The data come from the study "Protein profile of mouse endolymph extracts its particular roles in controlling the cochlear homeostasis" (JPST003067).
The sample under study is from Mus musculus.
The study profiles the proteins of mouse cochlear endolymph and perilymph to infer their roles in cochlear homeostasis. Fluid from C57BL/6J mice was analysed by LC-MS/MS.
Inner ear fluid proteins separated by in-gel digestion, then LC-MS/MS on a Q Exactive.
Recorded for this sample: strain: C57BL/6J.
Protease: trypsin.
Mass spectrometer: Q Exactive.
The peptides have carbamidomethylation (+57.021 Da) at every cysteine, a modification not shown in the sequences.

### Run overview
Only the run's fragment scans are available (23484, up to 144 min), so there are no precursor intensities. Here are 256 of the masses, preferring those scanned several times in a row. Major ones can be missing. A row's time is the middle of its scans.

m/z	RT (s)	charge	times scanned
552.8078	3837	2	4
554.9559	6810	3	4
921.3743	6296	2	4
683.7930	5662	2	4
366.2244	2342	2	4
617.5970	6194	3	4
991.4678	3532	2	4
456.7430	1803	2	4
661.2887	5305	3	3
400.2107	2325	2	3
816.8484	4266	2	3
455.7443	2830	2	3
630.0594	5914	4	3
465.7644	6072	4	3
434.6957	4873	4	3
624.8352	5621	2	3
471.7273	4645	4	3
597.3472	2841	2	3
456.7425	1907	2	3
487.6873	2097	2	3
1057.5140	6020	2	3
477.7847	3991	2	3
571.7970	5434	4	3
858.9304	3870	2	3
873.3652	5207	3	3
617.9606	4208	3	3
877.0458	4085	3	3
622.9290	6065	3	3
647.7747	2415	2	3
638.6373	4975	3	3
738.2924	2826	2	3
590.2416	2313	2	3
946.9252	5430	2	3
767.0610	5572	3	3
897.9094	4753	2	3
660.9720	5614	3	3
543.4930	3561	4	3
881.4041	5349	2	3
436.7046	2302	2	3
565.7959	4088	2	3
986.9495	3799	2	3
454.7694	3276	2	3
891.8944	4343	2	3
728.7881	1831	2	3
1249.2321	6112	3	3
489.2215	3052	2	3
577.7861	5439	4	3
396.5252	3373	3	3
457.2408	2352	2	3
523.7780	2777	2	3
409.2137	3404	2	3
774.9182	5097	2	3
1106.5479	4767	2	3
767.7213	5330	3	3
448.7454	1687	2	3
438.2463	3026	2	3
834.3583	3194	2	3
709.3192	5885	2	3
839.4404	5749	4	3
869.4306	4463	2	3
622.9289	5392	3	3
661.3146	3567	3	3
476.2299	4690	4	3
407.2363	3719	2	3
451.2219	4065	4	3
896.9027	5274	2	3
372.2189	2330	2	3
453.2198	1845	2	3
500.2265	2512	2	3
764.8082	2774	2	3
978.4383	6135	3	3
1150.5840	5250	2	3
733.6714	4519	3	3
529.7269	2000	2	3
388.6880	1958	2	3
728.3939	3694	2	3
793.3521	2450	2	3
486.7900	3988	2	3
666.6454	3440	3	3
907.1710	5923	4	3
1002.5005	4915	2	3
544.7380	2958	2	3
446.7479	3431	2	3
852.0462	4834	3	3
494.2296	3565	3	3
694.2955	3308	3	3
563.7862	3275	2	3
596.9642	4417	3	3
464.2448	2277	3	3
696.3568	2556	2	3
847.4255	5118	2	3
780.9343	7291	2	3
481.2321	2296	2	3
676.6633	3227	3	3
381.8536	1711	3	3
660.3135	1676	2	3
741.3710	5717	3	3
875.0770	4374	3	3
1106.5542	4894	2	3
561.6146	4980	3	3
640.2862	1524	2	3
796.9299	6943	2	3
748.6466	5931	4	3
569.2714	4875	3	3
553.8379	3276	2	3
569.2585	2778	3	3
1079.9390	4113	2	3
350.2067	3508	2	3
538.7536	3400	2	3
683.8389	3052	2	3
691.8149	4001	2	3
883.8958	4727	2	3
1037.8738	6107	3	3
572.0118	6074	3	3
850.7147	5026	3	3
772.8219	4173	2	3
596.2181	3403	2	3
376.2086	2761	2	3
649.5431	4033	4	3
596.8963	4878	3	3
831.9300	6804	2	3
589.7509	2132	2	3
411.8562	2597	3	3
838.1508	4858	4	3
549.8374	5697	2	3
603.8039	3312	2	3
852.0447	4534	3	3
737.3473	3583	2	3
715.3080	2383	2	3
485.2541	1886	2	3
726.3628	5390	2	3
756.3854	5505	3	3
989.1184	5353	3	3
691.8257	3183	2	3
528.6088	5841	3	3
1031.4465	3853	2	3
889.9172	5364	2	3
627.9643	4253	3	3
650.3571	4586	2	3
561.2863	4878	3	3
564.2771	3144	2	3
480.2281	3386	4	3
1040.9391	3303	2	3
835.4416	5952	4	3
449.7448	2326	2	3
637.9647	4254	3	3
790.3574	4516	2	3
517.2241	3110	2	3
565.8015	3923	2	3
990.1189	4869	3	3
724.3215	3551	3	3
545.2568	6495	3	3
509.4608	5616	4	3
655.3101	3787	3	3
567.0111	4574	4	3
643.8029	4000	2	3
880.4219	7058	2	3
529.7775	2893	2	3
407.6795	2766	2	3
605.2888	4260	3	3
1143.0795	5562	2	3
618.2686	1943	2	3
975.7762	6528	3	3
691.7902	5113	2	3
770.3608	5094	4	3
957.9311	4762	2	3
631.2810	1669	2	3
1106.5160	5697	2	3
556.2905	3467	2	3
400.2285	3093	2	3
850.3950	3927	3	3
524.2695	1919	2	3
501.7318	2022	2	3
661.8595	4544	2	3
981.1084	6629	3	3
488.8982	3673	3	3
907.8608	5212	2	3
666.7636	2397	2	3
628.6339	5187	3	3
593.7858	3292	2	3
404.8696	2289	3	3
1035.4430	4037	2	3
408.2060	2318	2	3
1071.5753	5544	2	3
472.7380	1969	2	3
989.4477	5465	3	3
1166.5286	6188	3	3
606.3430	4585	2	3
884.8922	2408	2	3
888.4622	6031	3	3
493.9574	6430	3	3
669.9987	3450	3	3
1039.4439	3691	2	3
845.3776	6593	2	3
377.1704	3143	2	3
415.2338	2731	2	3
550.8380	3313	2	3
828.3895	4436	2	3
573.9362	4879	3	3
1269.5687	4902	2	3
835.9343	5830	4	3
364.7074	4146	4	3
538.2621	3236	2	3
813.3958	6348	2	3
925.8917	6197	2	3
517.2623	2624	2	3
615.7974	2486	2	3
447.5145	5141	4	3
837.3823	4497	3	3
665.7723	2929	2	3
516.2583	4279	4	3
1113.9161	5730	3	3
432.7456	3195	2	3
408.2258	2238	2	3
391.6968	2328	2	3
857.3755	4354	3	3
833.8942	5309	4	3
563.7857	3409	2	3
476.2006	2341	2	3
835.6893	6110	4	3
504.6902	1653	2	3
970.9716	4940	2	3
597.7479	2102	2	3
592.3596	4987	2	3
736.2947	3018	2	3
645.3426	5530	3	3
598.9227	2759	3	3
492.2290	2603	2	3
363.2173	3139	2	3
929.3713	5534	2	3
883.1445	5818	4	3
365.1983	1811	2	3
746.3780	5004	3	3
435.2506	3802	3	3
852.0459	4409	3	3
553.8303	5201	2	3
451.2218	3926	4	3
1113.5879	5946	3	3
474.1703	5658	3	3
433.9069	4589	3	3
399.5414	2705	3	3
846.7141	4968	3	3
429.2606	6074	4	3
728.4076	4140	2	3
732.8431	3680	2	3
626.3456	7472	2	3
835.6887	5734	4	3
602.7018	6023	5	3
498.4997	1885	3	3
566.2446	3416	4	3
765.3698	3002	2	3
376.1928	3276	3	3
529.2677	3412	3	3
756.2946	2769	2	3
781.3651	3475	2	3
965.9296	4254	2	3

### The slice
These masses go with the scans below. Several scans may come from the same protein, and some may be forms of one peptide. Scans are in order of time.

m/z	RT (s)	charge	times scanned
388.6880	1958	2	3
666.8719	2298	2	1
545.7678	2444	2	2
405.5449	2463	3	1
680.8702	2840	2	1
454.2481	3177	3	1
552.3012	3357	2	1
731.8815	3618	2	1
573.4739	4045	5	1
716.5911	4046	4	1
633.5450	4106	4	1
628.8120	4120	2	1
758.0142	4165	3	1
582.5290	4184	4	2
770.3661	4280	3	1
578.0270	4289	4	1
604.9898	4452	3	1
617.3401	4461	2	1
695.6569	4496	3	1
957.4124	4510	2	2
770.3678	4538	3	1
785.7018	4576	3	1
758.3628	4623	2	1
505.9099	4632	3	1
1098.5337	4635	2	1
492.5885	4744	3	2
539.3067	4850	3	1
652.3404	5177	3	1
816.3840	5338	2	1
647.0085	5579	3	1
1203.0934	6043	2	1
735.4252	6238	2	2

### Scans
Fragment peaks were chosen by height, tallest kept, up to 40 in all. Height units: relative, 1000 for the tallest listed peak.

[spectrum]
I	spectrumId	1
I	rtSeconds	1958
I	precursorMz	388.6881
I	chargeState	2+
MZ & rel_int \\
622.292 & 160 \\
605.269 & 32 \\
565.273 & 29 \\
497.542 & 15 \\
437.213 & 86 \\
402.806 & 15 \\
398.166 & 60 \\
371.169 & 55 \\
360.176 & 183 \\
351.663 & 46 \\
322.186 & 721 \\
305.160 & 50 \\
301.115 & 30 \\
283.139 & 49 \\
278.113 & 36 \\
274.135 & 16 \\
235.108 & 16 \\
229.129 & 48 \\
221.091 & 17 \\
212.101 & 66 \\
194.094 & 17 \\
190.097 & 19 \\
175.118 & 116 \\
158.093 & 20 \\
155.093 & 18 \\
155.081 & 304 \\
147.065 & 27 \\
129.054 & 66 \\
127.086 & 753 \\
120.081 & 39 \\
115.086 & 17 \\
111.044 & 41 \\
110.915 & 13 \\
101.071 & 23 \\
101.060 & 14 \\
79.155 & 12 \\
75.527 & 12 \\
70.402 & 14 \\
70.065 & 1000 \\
Proposed peptide: GPGQDFR
Confidence in the match: confident, 99%
Annotation:
70.065  Imm-P
101.071  Imm-Q
120.081  Imm-F
127.086  a2
155.081  b2
158.093  y1-17
175.118  y1
194.094  b3-18
212.101  b3
274.135  y4-18^2+
283.139  y4^2+
301.115  int. GQD
305.160  y2-17
322.186  y2
351.663  y6-17^2+
360.176  y6^2+
398.166  int. PGQD
437.213  y3
565.273  y4
605.269  y5-17
622.292  y5

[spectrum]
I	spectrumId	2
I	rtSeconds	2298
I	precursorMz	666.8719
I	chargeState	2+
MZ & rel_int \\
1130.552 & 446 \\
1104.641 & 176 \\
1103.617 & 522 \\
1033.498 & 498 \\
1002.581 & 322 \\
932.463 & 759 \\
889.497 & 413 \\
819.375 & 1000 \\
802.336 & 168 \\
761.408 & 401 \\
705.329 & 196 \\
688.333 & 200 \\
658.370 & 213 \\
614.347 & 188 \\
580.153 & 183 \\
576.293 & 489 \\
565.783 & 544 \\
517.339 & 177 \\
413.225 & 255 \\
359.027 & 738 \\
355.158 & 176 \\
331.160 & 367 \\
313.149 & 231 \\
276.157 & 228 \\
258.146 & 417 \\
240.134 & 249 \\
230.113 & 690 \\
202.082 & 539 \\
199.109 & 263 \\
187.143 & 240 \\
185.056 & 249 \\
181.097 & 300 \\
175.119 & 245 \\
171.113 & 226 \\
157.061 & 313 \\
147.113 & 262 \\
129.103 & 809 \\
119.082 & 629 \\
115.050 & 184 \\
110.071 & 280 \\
Proposed peptide: TQTLKDELKEK
Confidence in the match: confident, 99%
Annotation:
129.103  y1-18
147.113  y1
230.113  b2
258.146  y2-18
276.157  y2
313.149  b3-18
331.160  b3
517.339  y4
761.408  y6
889.497  y7
1002.581  y8
1103.617  y9
Probable second peptide in the scan: SNPTLNEYHTR, charge 2, m/z 666.32; its peaks: y1 175.119, b2 202.082, y3 413.225, y5 705.329, y6 819.375, y7 932.463, y8 1033.498, y9 1130.552

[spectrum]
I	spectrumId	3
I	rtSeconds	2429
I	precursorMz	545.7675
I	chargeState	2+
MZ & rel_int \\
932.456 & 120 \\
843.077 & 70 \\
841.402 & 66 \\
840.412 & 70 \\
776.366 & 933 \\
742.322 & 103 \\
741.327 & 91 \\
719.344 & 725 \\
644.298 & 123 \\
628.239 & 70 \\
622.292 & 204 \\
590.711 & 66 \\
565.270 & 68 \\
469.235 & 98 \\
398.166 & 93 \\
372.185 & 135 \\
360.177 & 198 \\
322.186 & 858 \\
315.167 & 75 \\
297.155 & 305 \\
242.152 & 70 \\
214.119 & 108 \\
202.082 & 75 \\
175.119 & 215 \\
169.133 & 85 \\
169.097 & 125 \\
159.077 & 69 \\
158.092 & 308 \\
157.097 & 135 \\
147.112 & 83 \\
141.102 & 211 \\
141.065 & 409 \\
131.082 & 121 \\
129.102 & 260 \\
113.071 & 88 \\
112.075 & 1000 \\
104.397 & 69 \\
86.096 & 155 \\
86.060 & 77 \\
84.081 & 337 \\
Against scan 1, the neutral mass is about 314.16 Da heavier. The peaks in common include that scan's y1, y2, y4, y5 and y6^2+. Shifted by that mass: scan 1's b2 to 469.235 (b5 here).
Proposed peptide: GTK[Formyl]GPGQDFR
Confidence in the match: fairly confident, 90%
Annotation:
131.082  a2
141.065  b2-18
158.092  y1-17
159.077  b2
175.119  y1
214.119  int. K[Formyl]G
297.155  b3-18
315.167  b3
322.186  y2
360.177  y6^2+
372.185  b4
398.166  int. PGQD
469.235  b5
565.270  y4
622.292  y5
719.344  y6
776.366  y7
932.456  y8

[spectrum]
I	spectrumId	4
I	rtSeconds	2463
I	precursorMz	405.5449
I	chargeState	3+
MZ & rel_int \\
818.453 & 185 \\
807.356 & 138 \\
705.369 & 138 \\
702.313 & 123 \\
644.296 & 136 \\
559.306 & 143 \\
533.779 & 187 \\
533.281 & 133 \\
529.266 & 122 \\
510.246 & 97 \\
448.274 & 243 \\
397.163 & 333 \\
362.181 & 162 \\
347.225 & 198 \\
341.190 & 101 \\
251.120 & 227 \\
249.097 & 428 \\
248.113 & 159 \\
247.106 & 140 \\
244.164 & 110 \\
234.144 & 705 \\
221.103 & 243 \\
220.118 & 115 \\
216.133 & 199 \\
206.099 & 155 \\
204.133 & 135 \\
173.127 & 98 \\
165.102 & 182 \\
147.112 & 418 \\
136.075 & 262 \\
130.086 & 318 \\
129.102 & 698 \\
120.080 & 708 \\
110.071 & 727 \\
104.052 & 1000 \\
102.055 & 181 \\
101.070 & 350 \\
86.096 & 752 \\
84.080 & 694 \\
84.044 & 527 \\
Proposed peptide: MQHLEQTLSK
Confidence in the match: confident, 99%
Annotation:
84.044  Imm-E-18
84.080  Imm-K-17
86.096  Imm-L/I
101.070  Imm-Q
102.055  Imm-E
104.052  Imm-M
110.071  Imm-H
129.102  y1-18
130.086  y1-17
147.112  y1
216.133  y2-18
234.144  y2
347.225  y3
397.163  b3
448.274  y4
510.246  b4
533.281  y9-18^2+
533.779  y9-17^2+
559.306  y5-17
705.369  y6
818.453  y7

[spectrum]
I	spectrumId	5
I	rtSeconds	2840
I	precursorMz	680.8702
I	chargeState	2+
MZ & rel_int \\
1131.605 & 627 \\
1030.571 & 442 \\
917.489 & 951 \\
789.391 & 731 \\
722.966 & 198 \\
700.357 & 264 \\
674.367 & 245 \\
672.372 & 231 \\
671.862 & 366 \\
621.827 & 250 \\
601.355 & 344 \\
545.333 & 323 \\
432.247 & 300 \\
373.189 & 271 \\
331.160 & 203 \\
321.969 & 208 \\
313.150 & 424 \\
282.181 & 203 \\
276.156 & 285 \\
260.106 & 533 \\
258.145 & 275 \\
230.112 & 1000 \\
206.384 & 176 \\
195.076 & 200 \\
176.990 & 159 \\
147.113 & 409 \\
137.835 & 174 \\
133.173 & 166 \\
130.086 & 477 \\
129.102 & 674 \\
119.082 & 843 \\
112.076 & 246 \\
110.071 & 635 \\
Against scan 2, this peptide measures about 28.00 Da heavier. The peaks in common include that scan's b2, b3, y1 and y2. Moved by the same mass: that scan's y4 to 545.333, y6 to 789.391, y7 to 917.489, y8 to 1030.571, y9 to 1131.605.
Proposed peptide: TQTLKDELK[Formyl]EK
Confidence in the match: fairly confident, 90%
Annotation:
129.102  y1-18
130.086  y1-17
147.113  y1
230.112  b2
258.145  y2-18
276.156  y2
313.150  b3-18
331.160  b3
432.247  y3
545.333  y4
621.827  y10-17^2+
671.862  parent-18^2+
674.367  y5
789.391  y6
917.489  y7
1030.571  y8
1131.605  y9

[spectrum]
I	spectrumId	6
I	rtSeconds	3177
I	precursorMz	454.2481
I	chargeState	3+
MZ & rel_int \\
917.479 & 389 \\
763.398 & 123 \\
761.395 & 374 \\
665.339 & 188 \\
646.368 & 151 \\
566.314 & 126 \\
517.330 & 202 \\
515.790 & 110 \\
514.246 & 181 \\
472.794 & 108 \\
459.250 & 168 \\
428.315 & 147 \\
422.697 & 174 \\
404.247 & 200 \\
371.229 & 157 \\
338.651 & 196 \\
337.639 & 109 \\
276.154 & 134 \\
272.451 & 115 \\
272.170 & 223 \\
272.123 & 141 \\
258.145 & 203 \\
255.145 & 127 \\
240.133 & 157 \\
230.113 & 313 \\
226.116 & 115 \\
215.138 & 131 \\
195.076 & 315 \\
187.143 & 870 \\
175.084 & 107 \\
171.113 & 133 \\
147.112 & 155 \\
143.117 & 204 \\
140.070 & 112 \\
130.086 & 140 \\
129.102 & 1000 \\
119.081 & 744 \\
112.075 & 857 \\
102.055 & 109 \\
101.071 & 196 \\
Same neutral mass as scan 5, in a different charge state, but 6 min later. A modification may sit on another residue here, which would move the fragments between the two sites. Shared peaks include that scan's b2, y1, y2 and y7.
Proposed peptide: TQTLK[Formyl]DELKEK
Confidence in the match: fairly confident, 90%
Annotation:
101.071  Imm-Q
102.055  Imm-E
129.102  y1-18
130.086  y1-17
147.112  y1
230.113  b2
258.145  y2-18
276.154  y2
371.229  int. TLK[Formyl]
404.247  y3
422.697  b7^2+
459.250  y7^2+
514.246  int. LK[Formyl]DE
515.790  y8^2+
517.330  y4
566.314  y9^2+
646.368  y5
761.395  y6
917.479  y7

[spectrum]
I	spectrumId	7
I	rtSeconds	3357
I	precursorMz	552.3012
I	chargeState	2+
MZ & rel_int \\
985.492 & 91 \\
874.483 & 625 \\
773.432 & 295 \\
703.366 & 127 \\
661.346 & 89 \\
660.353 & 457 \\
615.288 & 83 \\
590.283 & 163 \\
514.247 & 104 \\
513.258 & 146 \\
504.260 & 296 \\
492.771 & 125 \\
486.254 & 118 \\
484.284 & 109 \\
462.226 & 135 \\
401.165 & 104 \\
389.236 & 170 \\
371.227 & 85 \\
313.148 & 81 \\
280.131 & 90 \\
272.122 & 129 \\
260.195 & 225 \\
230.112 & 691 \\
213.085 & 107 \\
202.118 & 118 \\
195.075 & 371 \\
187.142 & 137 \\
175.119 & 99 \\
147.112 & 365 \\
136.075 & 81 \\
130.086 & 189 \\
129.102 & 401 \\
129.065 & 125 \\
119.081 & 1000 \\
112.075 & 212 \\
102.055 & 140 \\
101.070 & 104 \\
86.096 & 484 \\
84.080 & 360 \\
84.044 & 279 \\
Relative to scan 6, the neutral mass is about 257.13 Da lighter. Recurring here: scan 6's b2 and y1. Moved by the same mass: scan 6's y4 to 260.195 (y2 here), y5 to 389.236 (y3 here), y6 to 504.260 (y4 here), y7 to 660.353 (y5 here).
Proposed peptide: TQTLK[Formyl]DELK
Confidence in the match: fairly confident, 90%
Annotation:
84.044  Imm-E-18
84.080  Imm-K-17
86.096  Imm-L/I
101.070  Imm-Q
102.055  Imm-E
129.102  y1-18
130.086  y1-17
147.112  y1
202.118  a2
213.085  b2-17
230.112  b2
260.195  y2
272.122  int. K[Formyl]D
313.148  b3-18
371.227  y3-18
389.236  y3
401.165  int. K[Formyl]DE
486.254  y4-18
492.771  y8-18^2+
504.260  y4
514.247  int. LK[Formyl]DE
660.353  y5
773.432  y6
874.483  y7

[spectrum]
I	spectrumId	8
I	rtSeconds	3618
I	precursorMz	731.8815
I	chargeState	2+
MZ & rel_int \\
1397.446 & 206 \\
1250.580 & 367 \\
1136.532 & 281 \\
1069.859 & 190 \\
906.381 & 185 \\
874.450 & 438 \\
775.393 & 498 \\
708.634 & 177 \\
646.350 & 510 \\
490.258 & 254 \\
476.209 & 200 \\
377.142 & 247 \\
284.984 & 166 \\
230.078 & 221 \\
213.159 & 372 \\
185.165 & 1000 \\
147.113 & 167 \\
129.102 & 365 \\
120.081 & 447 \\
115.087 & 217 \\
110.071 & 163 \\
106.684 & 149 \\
Proposed peptide: VINDFVEK[Formyl]GTQGK
Confidence in the match: fairly confident, 90%
Annotation:
120.081  Imm-F
129.102  y1-18
147.113  y1
185.165  a2
213.159  b2
230.078  int. ND
377.142  int. NDF
476.209  int. NDFV
490.258  y5
646.350  y6
775.393  y7
874.450  y8
1250.580  y11

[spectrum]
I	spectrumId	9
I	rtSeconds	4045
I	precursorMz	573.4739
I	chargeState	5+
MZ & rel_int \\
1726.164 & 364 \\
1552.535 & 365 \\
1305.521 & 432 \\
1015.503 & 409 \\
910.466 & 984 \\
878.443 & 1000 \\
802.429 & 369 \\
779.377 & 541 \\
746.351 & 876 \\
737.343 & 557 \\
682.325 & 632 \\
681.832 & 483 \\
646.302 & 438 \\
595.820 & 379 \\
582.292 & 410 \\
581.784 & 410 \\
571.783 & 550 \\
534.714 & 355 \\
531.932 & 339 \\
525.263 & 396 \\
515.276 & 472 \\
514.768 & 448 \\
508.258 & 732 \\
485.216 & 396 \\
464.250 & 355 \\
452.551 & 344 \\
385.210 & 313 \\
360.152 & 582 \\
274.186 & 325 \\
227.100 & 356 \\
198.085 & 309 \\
Proposed peptide: WKKPFDPENTEEAEFHVDESTTVK
Confidence in the match: fairly confident, 90%
Annotation:
227.100  int. PE
360.152  int. PFD
485.216  int. AEFH
508.258  y9^2+
514.768  b8^2+
571.783  b9^2+
581.784  y10^2+
646.302  y11^2+
681.832  y12^2+
737.343  y13-18^2+
746.351  y13^2+
779.377  y7
802.429  b6
878.443  y8
1015.503  y9

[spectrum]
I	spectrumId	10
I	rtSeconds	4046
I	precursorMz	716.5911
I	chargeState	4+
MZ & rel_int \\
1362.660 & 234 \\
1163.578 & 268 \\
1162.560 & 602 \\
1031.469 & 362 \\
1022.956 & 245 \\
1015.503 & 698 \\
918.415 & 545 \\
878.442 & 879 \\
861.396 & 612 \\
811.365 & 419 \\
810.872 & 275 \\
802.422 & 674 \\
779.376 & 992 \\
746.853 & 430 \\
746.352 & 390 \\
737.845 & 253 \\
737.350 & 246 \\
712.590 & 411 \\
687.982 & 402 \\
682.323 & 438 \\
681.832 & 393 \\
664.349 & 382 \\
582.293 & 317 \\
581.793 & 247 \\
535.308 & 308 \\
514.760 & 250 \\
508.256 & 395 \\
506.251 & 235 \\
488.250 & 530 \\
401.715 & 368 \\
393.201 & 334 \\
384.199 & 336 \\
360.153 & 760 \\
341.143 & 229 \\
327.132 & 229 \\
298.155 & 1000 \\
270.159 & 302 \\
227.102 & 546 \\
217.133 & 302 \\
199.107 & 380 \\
Same neutral mass as scan 9, in a different charge state and at about the same time. Shared peaks include that scan's b8^2+, y7, y8, y9, y9^2+, y10^2+, y12^2+ and y13^2+.
Proposed peptide: WKKPFDPENTEEAEFHVDESTTVK
Confidence in the match: confident, 99%
Annotation:
199.107  int. PE-28
227.102  int. PE
298.155  b2-17
341.143  int. PEN
360.153  int. PFD
384.199  int. FHV
393.201  b6-17^2+
401.715  b6^2+
488.250  int. KPFD
506.251  b8-17^2+
508.256  y9^2+
514.760  b8^2+
535.308  y5
581.793  y10^2+
582.293  y10^2+ isotope
664.349  y6
681.832  y12^2+
687.982  y18^3+
737.350  y13-18^2+
737.845  y13-17^2+
746.352  y13^2+
746.853  y13^2+ isotope
779.376  y7
802.422  b6
810.872  y14^2+
861.396  y15^2+
878.442  y8
918.415  y16^2+
1015.503  y9
1022.956  y18-17^2+
1031.469  y18^2+
1162.560  y10
1362.660  y12

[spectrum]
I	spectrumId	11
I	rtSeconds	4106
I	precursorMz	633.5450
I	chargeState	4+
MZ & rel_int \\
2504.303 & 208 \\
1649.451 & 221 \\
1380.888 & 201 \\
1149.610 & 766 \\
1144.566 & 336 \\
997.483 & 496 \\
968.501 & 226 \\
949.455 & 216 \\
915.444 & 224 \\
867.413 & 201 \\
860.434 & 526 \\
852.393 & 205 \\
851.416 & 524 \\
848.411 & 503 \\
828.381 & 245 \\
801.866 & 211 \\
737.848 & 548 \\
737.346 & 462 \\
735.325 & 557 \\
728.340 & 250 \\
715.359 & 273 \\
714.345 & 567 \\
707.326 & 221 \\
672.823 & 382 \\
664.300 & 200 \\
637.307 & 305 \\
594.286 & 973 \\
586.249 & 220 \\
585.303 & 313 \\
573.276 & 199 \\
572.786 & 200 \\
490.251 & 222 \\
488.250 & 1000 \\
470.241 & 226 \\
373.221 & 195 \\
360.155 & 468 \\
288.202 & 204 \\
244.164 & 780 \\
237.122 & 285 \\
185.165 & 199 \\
Proposed peptide: KPFDPENTEEAEFHVDES[Dehydrated]TTVK
Confidence in the match: doubtful, 30%
Next best: KPFDPENTEEAEFHVDEST[Dehydrated]TVK [doubtful, 15%]; KPFDPENTEEAEFHVDESTT[Dehydrated]VK [doubtful, 15%]; KPFDPENTEEAEFHVDE[Dehydrated]STTVK [doubtful, 15%]
The site of the modification is ambiguous.
Annotation for the leading candidate:
360.155  int. PFD
373.221  b3
470.241  b4-18
488.250  b4
490.251  y9-18^2+
572.786  y10^2+
585.303  b5
586.249  int. PFDPE
637.307  y11^2+
672.823  y12^2+
714.345  b6
728.340  y13-18^2+
737.346  y13^2+
737.848  y13^2+ isotope
801.866  y14^2+
828.381  b7
852.393  y15^2+
860.434  y8
997.483  y9
1144.566  y10

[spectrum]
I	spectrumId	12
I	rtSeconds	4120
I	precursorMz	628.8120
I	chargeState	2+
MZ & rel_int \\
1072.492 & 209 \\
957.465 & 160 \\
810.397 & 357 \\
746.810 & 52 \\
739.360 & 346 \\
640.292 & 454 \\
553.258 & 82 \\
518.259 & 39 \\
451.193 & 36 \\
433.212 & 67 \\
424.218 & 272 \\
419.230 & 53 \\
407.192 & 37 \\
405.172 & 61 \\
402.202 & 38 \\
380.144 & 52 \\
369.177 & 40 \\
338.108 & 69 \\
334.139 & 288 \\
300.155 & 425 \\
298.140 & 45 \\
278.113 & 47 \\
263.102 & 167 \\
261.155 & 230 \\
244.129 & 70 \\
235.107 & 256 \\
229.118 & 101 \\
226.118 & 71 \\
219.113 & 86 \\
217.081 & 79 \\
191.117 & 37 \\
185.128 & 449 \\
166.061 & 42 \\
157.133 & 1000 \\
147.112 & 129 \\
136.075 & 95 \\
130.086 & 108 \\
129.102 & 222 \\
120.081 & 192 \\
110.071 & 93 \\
Proposed peptide: ALDFAVSEYNK
Confidence in the match: confident, 99%
Annotation:
120.081  Imm-F
129.102  y1-18
130.086  y1-17
136.075  Imm-Y
147.112  y1
157.133  a2
185.128  b2
191.117  int. FA-28
217.081  int. SE
219.113  int. FA
229.118  int. LD
235.107  int. DF-28
244.129  y2-17
261.155  y2
263.102  int. DF
278.113  int. YN
300.155  b3
334.139  int. DFA
380.144  int. SEY
407.192  y3-17
424.218  y3
518.259  b5
553.258  y4
640.292  y5
739.360  y6
810.397  y7
957.465  y8
1072.492  y9

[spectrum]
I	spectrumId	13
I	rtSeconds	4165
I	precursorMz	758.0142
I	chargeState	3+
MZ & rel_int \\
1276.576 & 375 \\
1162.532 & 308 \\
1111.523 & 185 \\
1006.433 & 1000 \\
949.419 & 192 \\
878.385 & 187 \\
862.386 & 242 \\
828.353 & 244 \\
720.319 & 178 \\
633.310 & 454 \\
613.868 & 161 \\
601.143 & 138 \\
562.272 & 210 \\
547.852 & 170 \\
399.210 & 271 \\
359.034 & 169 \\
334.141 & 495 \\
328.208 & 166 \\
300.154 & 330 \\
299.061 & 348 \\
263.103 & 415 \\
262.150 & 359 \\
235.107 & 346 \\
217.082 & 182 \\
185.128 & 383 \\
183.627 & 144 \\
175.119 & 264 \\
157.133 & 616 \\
Against scan 12, the neutral mass is about 1015.41 Da heavier. Shared peaks include that scan's b2 and b3. Moved by the same mass: scan 12's y1 to 1162.532 (y10 here), y2 to 1276.576 (y11 here).
Proposed peptide: ALDFAVSEYNK[Formyl]GSNDAYHSR
Confidence in the match: fairly confident, 90%
Annotation:
157.133  a2
175.119  y1
185.128  b2
217.082  int. SE
235.107  int. AY
262.150  y2
263.103  int. DF
300.154  b3
334.141  int. DFA
399.210  y3
562.272  y4
633.310  y5
720.319  y12^2+
828.353  y14^2+
862.386  y7
949.419  y8
1006.433  y9
1162.532  y10
1276.576  y11

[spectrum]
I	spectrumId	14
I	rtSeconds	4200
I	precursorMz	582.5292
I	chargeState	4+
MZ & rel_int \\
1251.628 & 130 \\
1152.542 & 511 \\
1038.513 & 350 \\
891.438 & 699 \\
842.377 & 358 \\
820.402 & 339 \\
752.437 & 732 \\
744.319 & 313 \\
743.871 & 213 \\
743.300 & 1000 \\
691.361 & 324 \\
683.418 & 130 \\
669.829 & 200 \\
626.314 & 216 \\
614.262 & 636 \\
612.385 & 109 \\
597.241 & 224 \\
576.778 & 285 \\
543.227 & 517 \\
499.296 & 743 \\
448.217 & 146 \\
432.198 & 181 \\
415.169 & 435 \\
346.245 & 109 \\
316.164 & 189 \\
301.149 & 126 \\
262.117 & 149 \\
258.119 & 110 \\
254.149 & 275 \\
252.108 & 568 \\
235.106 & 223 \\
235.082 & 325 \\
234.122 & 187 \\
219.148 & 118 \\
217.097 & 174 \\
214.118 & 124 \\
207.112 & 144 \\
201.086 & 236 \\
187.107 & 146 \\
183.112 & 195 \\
Proposed peptide: NHYQAEVFSVNFAESEEAKK
Confidence in the match: confident, 99%
Annotation:
187.107  int. SV
201.086  int. AE
207.112  int. FS-28
214.118  int. VN
217.097  int. FS-18
234.122  int. NF-28
235.082  b2-17
235.106  int. FS
252.108  b2
262.117  int. NF
301.149  int. SVN
346.245  y3
415.169  b3
448.217  int. FSVN
543.227  b4
576.778  y10^2+
597.241  b5-17
614.262  b5
626.314  y11^2+
669.829  y12^2+
691.361  y6
743.300  b6
820.402  y7
842.377  b7
891.438  y8
1038.513  y9
1152.542  y10
1251.628  y11

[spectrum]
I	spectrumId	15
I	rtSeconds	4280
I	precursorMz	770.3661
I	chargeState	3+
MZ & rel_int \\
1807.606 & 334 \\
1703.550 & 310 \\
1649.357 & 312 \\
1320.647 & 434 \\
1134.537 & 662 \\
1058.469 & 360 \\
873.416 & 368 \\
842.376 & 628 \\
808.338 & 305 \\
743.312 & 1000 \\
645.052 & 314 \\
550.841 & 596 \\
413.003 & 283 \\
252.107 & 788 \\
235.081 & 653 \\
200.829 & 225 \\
Proposed peptide: NHYQAEVFSVNFAES[Dehydrated]EEAKK
Confidence in the match: doubtful, 15%
Next best: NHYQAEVFSVNFAE[Dehydrated]SEEAKK [doubtful, 10%]; NHYQAEVFSVNFAESE[Dehydrated]EAKK [doubtful, 10%]; NHYQAEVFSVNFAESEE[Dehydrated]AKK [doubtful, 10%]
The site of the modification is ambiguous.
Annotation for the leading candidate:
235.081  b2-17
252.107  b2
743.312  b6
842.376  b7
873.416  y8
1058.469  b9-18
1134.537  y10
1320.647  y12

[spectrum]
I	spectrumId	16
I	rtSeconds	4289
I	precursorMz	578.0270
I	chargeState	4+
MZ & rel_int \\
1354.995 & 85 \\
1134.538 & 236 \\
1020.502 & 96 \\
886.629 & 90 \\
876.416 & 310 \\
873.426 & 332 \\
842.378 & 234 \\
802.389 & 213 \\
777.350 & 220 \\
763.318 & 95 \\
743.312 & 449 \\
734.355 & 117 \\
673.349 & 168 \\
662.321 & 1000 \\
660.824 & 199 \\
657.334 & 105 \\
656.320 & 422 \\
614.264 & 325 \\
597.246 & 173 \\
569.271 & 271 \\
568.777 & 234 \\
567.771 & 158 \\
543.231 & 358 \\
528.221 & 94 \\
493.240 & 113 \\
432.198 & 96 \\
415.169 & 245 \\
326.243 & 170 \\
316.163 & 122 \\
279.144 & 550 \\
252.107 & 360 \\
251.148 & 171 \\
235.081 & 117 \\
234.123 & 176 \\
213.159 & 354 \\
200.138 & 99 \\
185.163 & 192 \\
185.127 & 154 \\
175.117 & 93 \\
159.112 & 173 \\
Proposed peptide: NHYQAEVFSVNFAES[Dehydrated]EEAKK
Confidence in the match: tentative, 40%
Next best: NHYQAEVFSVNFAESE[Dehydrated]EAKK [doubtful, 25%]; NHYQAEVFSVNFAESEE[Dehydrated]AKK [doubtful, 20%]
The site of the modification is ambiguous.
Annotation for the leading candidate:
200.138  int. AK
235.081  b2-17
252.107  b2
415.169  b3
543.231  b4
567.771  y10^2+
597.246  b5-17
614.264  b5
656.320  y6-17
660.824  y12^2+
673.349  y6
734.355  y13^2+
743.312  b6
802.389  y7
842.378  b7
873.426  y8
1020.502  y9
1134.538  y10

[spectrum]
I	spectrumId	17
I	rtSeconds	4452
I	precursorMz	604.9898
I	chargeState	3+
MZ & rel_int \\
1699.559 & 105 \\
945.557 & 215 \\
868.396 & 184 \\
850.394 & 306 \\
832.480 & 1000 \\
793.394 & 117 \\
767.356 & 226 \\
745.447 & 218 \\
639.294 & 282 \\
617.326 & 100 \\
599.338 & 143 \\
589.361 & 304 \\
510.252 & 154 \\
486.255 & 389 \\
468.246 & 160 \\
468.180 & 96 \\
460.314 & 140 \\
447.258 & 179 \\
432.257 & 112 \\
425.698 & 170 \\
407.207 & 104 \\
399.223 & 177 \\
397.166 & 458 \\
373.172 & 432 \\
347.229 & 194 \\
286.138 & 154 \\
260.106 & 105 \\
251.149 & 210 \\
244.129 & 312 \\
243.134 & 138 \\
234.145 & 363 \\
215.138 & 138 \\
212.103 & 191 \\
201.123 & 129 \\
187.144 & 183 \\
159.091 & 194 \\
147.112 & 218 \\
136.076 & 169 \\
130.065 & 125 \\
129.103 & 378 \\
Compared with scan 4, this peptide measures about 598.33 Da heavier. The peaks in common include scan 4's b3, b4, y1, y2 and y3.
Proposed peptide: MQHLEQTLSK[Formyl]ELISK
Confidence in the match: fairly confident, 90%
Annotation:
129.103  y1-18
147.112  y1
187.144  int. TL-28
201.123  int. LS
215.138  int. TL
234.145  y2
243.134  int. LE
244.129  int. SK[Formyl]
251.149  int. HL
260.106  b2
286.138  int. K[Formyl]E
347.229  y3
373.172  int. SK[Formyl]E
397.166  b3
399.223  int. K[Formyl]EL
425.698  b7-18^2+
460.314  y4
486.255  int. LSK[Formyl]E
510.252  b4
589.361  y5
639.294  b5
745.447  y6
767.356  b6
832.480  y7
850.394  b7-18
868.396  b7
945.557  y8

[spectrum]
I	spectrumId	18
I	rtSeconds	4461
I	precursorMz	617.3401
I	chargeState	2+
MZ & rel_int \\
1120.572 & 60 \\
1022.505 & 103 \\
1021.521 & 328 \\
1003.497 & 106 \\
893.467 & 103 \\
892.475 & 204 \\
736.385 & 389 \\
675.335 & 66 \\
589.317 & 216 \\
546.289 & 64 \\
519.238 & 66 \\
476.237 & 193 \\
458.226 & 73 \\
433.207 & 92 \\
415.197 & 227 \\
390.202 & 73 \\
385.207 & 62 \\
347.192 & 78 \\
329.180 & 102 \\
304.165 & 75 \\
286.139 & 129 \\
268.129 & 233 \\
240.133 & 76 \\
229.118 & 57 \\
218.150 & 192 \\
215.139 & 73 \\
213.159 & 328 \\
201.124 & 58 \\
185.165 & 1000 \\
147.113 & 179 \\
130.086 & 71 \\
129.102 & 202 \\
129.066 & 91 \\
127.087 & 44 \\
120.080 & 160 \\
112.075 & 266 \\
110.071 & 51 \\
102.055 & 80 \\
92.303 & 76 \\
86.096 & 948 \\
Proposed peptide: LVEK[Formyl]FLEEAK
Confidence in the match: fairly confident, 90%
Annotation:
86.096  Imm-L/I
102.055  Imm-E
120.080  Imm-F
129.102  y1-18
130.086  y1-17
147.113  y1
185.165  a2
201.124  y2-17
213.159  b2
218.150  y2
229.118  int. VE
268.129  int. EK[Formyl]-18
286.139  int. EK[Formyl]
304.165  int. K[Formyl]F
329.180  y3-18
347.192  y3
385.207  int. VEK[Formyl]
390.202  int. FLE
415.197  int. EK[Formyl]F-18
433.207  int. EK[Formyl]F
458.226  y4-18
476.237  y4
546.289  int. EK[Formyl]FL
589.317  y5
736.385  y6
892.475  y7
1021.521  y8

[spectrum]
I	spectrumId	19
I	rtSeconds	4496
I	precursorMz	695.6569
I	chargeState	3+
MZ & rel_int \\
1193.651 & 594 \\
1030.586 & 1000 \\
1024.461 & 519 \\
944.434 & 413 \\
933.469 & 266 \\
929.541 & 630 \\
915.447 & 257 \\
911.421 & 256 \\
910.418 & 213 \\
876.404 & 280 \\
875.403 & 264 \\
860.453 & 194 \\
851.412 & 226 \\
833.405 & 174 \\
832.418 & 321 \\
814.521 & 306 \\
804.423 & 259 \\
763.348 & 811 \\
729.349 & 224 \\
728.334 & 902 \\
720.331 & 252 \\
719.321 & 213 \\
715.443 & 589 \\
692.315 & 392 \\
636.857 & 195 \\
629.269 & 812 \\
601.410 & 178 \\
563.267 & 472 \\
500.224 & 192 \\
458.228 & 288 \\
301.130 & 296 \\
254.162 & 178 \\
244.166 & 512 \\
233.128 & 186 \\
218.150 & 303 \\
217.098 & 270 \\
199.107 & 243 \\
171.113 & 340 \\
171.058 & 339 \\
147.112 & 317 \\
Proposed peptide: HYQAEVFSVNFAESEEAK
Confidence in the match: confident, 99%
Annotation:
147.112  y1
218.150  y2
301.130  b2
458.228  y4-18
500.224  b4
563.267  y5
629.269  b5
692.315  y6
720.331  y13-17^2+
728.334  b6
763.348  y7
875.403  b7
876.404  b7 isotope
910.418  y8
944.434  b8-18
1024.461  y9

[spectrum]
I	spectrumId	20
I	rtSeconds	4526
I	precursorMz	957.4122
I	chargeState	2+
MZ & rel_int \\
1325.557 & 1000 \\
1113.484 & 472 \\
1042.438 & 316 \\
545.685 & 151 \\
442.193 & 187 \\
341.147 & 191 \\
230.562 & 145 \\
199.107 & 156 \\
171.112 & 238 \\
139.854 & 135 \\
Proposed peptide: TPENFPDAGLEMNYCR
Confidence in the match: fairly confident, 90%
Annotation:
171.112  a2
199.107  b2
341.147  int. PEN
442.193  b4
1042.438  y8
1113.484  y9
1325.557  y11

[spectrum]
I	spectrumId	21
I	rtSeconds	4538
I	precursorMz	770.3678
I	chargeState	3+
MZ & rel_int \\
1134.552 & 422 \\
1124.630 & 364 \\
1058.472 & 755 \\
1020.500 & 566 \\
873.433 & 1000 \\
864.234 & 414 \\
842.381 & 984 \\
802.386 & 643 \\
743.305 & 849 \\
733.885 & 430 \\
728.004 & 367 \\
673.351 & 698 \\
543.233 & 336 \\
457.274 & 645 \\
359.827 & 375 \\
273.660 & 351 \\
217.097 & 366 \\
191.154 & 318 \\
Proposed peptide: NHYQAEVFSVNFAES[Dehydrated]EEAKK
Confidence in the match: doubtful, 10%
Next best: NHYQAEVFSVNFAESEE[Dehydrated]AKK [doubtful, 10%]; NHYQAEVFSVNFAESE[Dehydrated]EAKK [doubtful, 5%]
The site of the modification is ambiguous.
Annotation for the leading candidate:
457.274  y4-18
543.233  b4
673.351  y6
743.305  b6
802.386  y7
842.381  b7
873.433  y8
1020.500  y9
1058.472  b9-18
1134.552  y10

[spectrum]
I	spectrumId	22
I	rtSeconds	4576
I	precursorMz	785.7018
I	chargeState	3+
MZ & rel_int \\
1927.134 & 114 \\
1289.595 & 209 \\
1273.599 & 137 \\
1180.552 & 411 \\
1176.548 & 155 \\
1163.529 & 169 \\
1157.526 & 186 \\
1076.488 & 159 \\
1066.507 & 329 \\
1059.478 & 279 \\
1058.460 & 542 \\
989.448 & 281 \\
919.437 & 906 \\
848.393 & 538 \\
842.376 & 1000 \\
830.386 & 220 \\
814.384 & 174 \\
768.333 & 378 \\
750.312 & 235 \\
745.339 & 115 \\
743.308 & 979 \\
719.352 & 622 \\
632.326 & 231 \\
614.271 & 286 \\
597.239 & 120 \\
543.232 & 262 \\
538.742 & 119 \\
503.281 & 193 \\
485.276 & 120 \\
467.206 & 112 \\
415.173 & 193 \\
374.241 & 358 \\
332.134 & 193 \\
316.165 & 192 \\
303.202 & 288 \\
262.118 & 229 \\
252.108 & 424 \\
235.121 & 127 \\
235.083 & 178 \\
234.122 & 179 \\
Relative to scan 14, the neutral mass is about 28.00 Da heavier. Shared peaks include that scan's b2, b3, b4, b5, b6 and b7. Shifted by that mass: that scan's y3 to 374.241, y6 to 719.352, y7 to 848.393, y8 to 919.437, y9 to 1066.507.
Proposed peptide: NHYQAEVFSVNFAESEEAK[Formyl]K
Confidence in the match: fairly confident, 90%
Annotation:
234.122  int. NF-28
235.083  b2-17
252.108  b2
262.118  int. NF
303.202  y2
374.241  y3
415.173  b3
485.276  y4-18
503.281  y4
538.742  b9^2+
543.232  b4
597.239  b5-17
614.271  b5
632.326  y5
719.352  y6
743.308  b6
745.339  b13-18^2+
814.384  a7
830.386  y7-18
842.376  b7
848.393  y7
919.437  y8
989.448  b8
1058.460  b9-18
1066.507  y9
1076.488  b9
1157.526  b10-18
1163.529  y10-17
1180.552  y10
1289.595  b11

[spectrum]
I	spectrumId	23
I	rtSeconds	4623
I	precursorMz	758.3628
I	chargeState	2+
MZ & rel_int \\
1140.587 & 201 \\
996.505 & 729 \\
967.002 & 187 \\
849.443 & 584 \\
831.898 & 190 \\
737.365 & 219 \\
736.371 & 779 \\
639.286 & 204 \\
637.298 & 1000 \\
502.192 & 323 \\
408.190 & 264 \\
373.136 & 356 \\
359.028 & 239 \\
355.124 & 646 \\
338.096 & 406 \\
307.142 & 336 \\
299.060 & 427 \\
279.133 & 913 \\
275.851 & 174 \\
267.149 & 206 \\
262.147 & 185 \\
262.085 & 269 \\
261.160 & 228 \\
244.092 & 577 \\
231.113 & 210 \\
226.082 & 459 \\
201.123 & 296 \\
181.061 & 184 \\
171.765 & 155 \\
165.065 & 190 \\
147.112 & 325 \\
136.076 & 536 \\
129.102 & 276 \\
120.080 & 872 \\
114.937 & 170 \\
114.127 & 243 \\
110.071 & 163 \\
Proposed peptide: ENEFFIVTQTCK
Confidence in the match: confident, 99%
Annotation:
120.080  Imm-F
129.102  y1-18
147.112  y1
201.123  int. VT
226.082  b2-18
244.092  b2
261.160  int. FI
262.085  int. TC
307.142  y2
355.124  b3-18
373.136  b3
408.190  y3
502.192  b4-18
637.298  y5
736.371  y6
849.443  y7
996.505  y8

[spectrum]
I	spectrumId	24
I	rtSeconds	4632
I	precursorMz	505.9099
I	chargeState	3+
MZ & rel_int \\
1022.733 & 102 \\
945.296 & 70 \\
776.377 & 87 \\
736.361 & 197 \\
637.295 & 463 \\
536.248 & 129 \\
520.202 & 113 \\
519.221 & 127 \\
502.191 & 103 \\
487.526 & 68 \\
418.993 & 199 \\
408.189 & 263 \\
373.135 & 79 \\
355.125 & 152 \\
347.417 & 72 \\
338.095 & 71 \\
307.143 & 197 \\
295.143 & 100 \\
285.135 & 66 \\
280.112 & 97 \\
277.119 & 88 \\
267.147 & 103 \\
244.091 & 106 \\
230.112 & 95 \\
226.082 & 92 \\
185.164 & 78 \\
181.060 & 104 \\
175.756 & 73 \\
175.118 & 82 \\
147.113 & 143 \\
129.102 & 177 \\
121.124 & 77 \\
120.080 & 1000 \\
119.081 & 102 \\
Same neutral mass as scan 23, in a different charge state and at about the same time. The peaks in common include scan 23's b2, b3, y1, y2, y3, y5 and y6.
Proposed peptide: ENEFFIVTQTCK
Confidence in the match: confident, 99%
Annotation:
120.080  Imm-F
129.102  y1-18
147.113  y1
226.082  b2-18
230.112  int. TQ
244.091  b2
267.147  int. FF-28
277.119  int. EF
295.143  int. FF
307.143  y2
355.125  b3-18
373.135  b3
408.189  y3
502.191  b4-18
519.221  y4-17
520.202  b4
536.248  y4
637.295  y5
736.361  y6

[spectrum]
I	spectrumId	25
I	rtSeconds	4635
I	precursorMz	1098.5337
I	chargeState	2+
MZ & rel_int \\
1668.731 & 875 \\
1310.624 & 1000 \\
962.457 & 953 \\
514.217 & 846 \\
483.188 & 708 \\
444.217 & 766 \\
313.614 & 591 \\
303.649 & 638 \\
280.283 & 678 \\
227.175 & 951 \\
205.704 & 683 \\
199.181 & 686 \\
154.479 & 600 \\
Proposed peptide: LISVDTEQSNFYLQNGPDR
Confidence in the match: fairly confident, 90%
Annotation:
199.181  a2
227.175  b2
444.217  y4
962.457  y8
1310.624  y11
1668.731  y14

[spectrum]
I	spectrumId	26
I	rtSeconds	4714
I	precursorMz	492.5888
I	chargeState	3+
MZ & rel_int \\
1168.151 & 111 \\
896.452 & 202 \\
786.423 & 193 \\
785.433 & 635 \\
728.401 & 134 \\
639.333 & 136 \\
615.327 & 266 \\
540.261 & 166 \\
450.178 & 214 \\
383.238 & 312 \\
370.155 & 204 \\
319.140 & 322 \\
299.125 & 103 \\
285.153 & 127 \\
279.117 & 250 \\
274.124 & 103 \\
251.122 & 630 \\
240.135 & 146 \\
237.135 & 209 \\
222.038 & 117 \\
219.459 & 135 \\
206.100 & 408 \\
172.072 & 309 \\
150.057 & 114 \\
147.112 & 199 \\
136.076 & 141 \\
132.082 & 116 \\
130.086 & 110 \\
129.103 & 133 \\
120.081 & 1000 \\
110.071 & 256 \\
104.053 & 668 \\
Proposed peptide: MFGNLQGLTMHVK
Confidence in the match: confident, 99%
Annotation:
104.053  Imm-M
110.071  Imm-H
120.081  Imm-F
129.103  y1-18
130.086  y1-17
147.112  y1
172.072  int. GN
237.135  int. HV
251.122  a2
279.117  b2
285.153  int. GNL
319.140  int. FGN
370.155  int. TMH
383.238  y3
450.178  b4
615.327  y5
728.401  y6
785.433  y7
896.452  y8-17

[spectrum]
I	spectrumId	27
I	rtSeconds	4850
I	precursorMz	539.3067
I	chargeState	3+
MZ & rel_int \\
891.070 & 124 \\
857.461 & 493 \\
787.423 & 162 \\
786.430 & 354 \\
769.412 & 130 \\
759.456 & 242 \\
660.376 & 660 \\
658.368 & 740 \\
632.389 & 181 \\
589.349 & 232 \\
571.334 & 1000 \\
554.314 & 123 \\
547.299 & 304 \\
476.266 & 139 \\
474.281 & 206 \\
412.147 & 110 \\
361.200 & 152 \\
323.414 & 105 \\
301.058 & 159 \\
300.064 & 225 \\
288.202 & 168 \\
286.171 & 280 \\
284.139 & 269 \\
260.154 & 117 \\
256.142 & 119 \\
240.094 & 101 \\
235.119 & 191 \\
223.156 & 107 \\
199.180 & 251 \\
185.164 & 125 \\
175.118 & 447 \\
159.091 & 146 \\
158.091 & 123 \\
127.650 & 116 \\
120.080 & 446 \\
Proposed peptide: APHIQLVAQSPWLR
Confidence in the match: confident, 99%
Annotation:
158.091  y1-17
159.091  Imm-W
175.118  y1
235.119  int. PH
256.142  int. PW-28
284.139  int. PW
286.171  y4^2+
288.202  y2
474.281  y3
547.299  b5
554.314  y4-17
571.334  y4
589.349  int. PHIQL
632.389  a6
658.368  y5
660.376  b6
759.456  b7
786.430  y6
857.461  y7

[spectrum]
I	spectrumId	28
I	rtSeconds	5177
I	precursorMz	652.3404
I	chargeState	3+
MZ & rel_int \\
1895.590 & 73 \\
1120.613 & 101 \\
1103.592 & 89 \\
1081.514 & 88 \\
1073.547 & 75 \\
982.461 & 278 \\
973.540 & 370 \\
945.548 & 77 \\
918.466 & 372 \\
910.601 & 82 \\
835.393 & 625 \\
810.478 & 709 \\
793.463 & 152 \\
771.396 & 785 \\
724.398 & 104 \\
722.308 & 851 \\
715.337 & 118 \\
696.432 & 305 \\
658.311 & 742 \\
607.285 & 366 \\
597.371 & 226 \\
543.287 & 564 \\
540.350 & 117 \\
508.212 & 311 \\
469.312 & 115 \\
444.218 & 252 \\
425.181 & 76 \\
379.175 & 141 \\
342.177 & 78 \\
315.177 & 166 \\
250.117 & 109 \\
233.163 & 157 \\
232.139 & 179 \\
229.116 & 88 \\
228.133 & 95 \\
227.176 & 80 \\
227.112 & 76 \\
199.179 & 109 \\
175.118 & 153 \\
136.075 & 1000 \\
Proposed peptide: KQLVAGVNYFLDVEM[Oxidation]GR
Confidence in the match: confident, 99%
Annotation:
136.075  Imm-Y
175.118  y1
228.133  int. VAG
229.116  int. LD
232.139  y2
315.177  y3-64
342.177  int. AGVN
379.175  y3
425.181  int. NYF
444.218  y4-64
469.312  b4
508.212  y4
540.350  b5
543.287  y5-64
597.371  b6
607.285  y5
658.311  y6-64
696.432  b7
722.308  y6
724.398  b13^2+
771.396  y7-64
793.463  b8-17
810.478  b8
835.393  y7
918.466  y8-64
945.548  a9
973.540  b9
982.461  y8
1103.592  b10-17
1120.613  b10

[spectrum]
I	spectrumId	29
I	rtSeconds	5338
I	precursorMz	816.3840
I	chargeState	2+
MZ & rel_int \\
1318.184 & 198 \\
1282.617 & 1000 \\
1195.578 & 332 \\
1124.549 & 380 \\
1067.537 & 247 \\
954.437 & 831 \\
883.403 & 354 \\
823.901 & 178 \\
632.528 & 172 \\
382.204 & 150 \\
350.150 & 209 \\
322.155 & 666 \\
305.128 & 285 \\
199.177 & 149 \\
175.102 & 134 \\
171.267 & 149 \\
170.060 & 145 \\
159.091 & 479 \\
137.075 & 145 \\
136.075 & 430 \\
Proposed peptide: WYSAGLASNSSWFR
Confidence in the match: fairly confident, 90%
Annotation:
136.075  Imm-Y
159.091  Imm-W
322.155  a2
350.150  b2
883.403  y7
954.437  y8
1067.537  y9
1124.549  y10
1195.578  y11
1282.617  y12

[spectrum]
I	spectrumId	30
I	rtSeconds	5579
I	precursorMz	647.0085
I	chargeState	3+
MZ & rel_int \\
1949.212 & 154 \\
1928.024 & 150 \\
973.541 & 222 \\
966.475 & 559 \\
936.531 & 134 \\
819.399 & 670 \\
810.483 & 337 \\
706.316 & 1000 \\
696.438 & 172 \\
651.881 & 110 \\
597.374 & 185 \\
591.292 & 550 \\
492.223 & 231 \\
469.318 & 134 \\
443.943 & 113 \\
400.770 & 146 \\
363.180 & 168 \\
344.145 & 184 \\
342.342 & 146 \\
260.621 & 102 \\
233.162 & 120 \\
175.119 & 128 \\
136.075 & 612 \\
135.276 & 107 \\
Compared with scan 28, this peptide measures about 16.00 Da lighter. Shared peaks include scan 28's b4, b6, b7, b8, b9 and y1. Shifted by that mass: that scan's y3 to 363.180, y4 to 492.223, y5 to 591.292, y6 to 706.316, y7 to 819.399.
Proposed peptide: KQLVAGVNYFLDVEMGR
Confidence in the match: confident, 99%
Annotation:
136.075  Imm-Y
175.119  y1
344.145  int. DVE
363.180  y3
469.318  b4
492.223  y4
591.292  y5
597.374  b6
696.438  b7
706.316  y6
810.483  b8
819.399  y7
966.475  y8
973.541  b9

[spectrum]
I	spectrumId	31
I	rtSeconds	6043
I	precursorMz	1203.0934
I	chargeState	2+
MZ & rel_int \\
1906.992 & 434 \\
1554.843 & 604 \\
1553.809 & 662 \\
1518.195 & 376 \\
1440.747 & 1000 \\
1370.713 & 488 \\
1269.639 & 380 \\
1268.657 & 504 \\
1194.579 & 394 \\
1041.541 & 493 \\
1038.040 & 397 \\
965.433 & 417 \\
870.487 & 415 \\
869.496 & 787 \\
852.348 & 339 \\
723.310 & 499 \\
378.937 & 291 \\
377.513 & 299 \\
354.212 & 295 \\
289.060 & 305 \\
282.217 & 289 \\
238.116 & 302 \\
Proposed peptide: DQSPASHEIATNLGDFAISLYR
Confidence in the match: fairly confident, 90%
Annotation:
723.310  b7
852.348  b8
869.496  y7
965.433  b9
1038.040  y19^2+
1041.541  y9
1194.579  parent-17^2+
1268.657  y11
1440.747  y13
1553.809  y14
1906.992  y17

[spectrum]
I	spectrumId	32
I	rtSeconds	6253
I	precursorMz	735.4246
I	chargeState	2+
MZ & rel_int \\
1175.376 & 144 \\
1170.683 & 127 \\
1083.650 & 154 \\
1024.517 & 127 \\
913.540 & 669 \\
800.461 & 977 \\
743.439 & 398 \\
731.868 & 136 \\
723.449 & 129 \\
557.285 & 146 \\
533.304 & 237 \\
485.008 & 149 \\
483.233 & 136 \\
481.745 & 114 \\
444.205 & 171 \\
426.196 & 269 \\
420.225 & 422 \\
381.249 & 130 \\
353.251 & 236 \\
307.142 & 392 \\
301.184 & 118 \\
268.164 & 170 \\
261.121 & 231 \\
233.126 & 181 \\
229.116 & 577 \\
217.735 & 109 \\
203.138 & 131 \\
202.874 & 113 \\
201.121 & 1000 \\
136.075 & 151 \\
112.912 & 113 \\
Proposed peptide: DIASGLIGPLILCK
Confidence in the match: confident, 99%
Annotation:
201.121  a2
229.116  b2
268.164  int. IGP
307.142  y2
381.249  int. LIGP
420.225  y3
426.196  b5-18
444.205  b5
533.304  y4
557.285  b6
743.439  y6
800.461  y7
913.540  y8
1083.650  y10
1170.683  y11

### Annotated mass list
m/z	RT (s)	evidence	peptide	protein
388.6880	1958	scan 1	GPGQDFR	Ptgds
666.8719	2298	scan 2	TQTLKDELKEK	Ptgds
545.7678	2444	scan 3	GTK[Formyl]GPGQDFR	Ptgds
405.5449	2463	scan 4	MQHLEQTLSK	Serpina1c (or a close relative)
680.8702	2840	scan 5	TQTLKDELK[Formyl]EK	Ptgds
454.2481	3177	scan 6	TQTLK[Formyl]DELKEK	Ptgds
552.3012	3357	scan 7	TQTLK[Formyl]DELK	Ptgds
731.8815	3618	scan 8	VINDFVEK[Formyl]GTQGK	Serpina1c (or a close relative)
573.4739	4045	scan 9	WKKPFDPENTEEAEFHVDESTTVK	Serpina1c (or a close relative)
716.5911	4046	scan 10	WKKPFDPENTEEAEFHVDESTTVK	Serpina1c (or a close relative)
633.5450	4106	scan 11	KPFDPENTEEAEFHVDES[Dehydrated]TTVK (only a guess)	Serpina1c (or a close relative), if the peptide is right
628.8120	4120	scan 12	ALDFAVSEYNK	Cst3
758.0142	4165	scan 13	ALDFAVSEYNK[Formyl]GSNDAYHSR	Cst3
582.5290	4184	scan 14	NHYQAEVFSVNFAESEEAKK	Serpina1c (or a close relative)
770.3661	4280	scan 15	NHYQAEVFSVNFAES[Dehydrated]EEAKK (only a guess)	Serpina1c (or a close relative), if the peptide is right
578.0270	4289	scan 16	NHYQAEVFSVNFAES[Dehydrated]EEAKK (site uncertain)	Serpina1c (or a close relative)
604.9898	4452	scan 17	MQHLEQTLSK[Formyl]ELISK	Serpina1c (or a close relative)
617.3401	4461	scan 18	LVEK[Formyl]FLEEAK	Serpina1c (or a close relative)
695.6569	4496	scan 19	HYQAEVFSVNFAESEEAK	Serpina1c (or a close relative)
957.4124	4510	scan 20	TPENFPDAGLEMNYCR	Plg
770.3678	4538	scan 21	NHYQAEVFSVNFAES[Dehydrated]EEAKK (only a guess)	Serpina1c (or a close relative), if the peptide is right
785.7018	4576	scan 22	NHYQAEVFSVNFAESEEAK[Formyl]K	Serpina1c (or a close relative)
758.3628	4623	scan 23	ENEFFIVTQTCK	Kng1
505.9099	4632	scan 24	ENEFFIVTQTCK	Kng1
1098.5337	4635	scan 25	LISVDTEQSNFYLQNGPDR	Cp
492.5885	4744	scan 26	MFGNLQGLTMHVK	Cp
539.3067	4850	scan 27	APHIQLVAQSPWLR	C4b
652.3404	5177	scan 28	KQLVAGVNYFLDVEM[Oxidation]GR	Cst3
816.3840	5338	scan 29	WYSAGLASNSSWFR	Ptgds
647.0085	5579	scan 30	KQLVAGVNYFLDVEMGR	Cst3
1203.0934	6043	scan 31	DQSPASHEIATNLGDFAISLYR	Serpina1c (or a close relative)
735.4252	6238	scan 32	DIASGLIGPLILCK	Cp

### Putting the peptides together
- Scans 1, 2, 3, 5, 6, 7 and 29: 5 peptides of Prostaglandin-H2 D-isomerase (Ptgds, O09114). These scans cover residues 43-56, 135-144 and 152-162 of its 189 residues.
- Scans 4, 8, 9, 10, 14, 16, 17, 18, 19, 22 and 31: 8 peptides of Alpha-1-antitrypsin 1-3 (Serpina1c, Q00896). These scans cover residues 36-57, 144-186, 212-235 and 278-292 of its 412 residues. Each could also come from a close relative. Scans 11, 15 and 21 may belong here too.
- Scans 12, 13, 28 and 30: 3 peptides of Cystatin-C (Cst3, P21460). These scans cover residues 46-65 and 74-90 of its 140 residues.
- Scans 25, 26 and 32: 3 peptides of Ceruloplasmin (Cp, Q61147). These scans cover residues 44-62, 187-200 and 960-972 of its 1061 residues.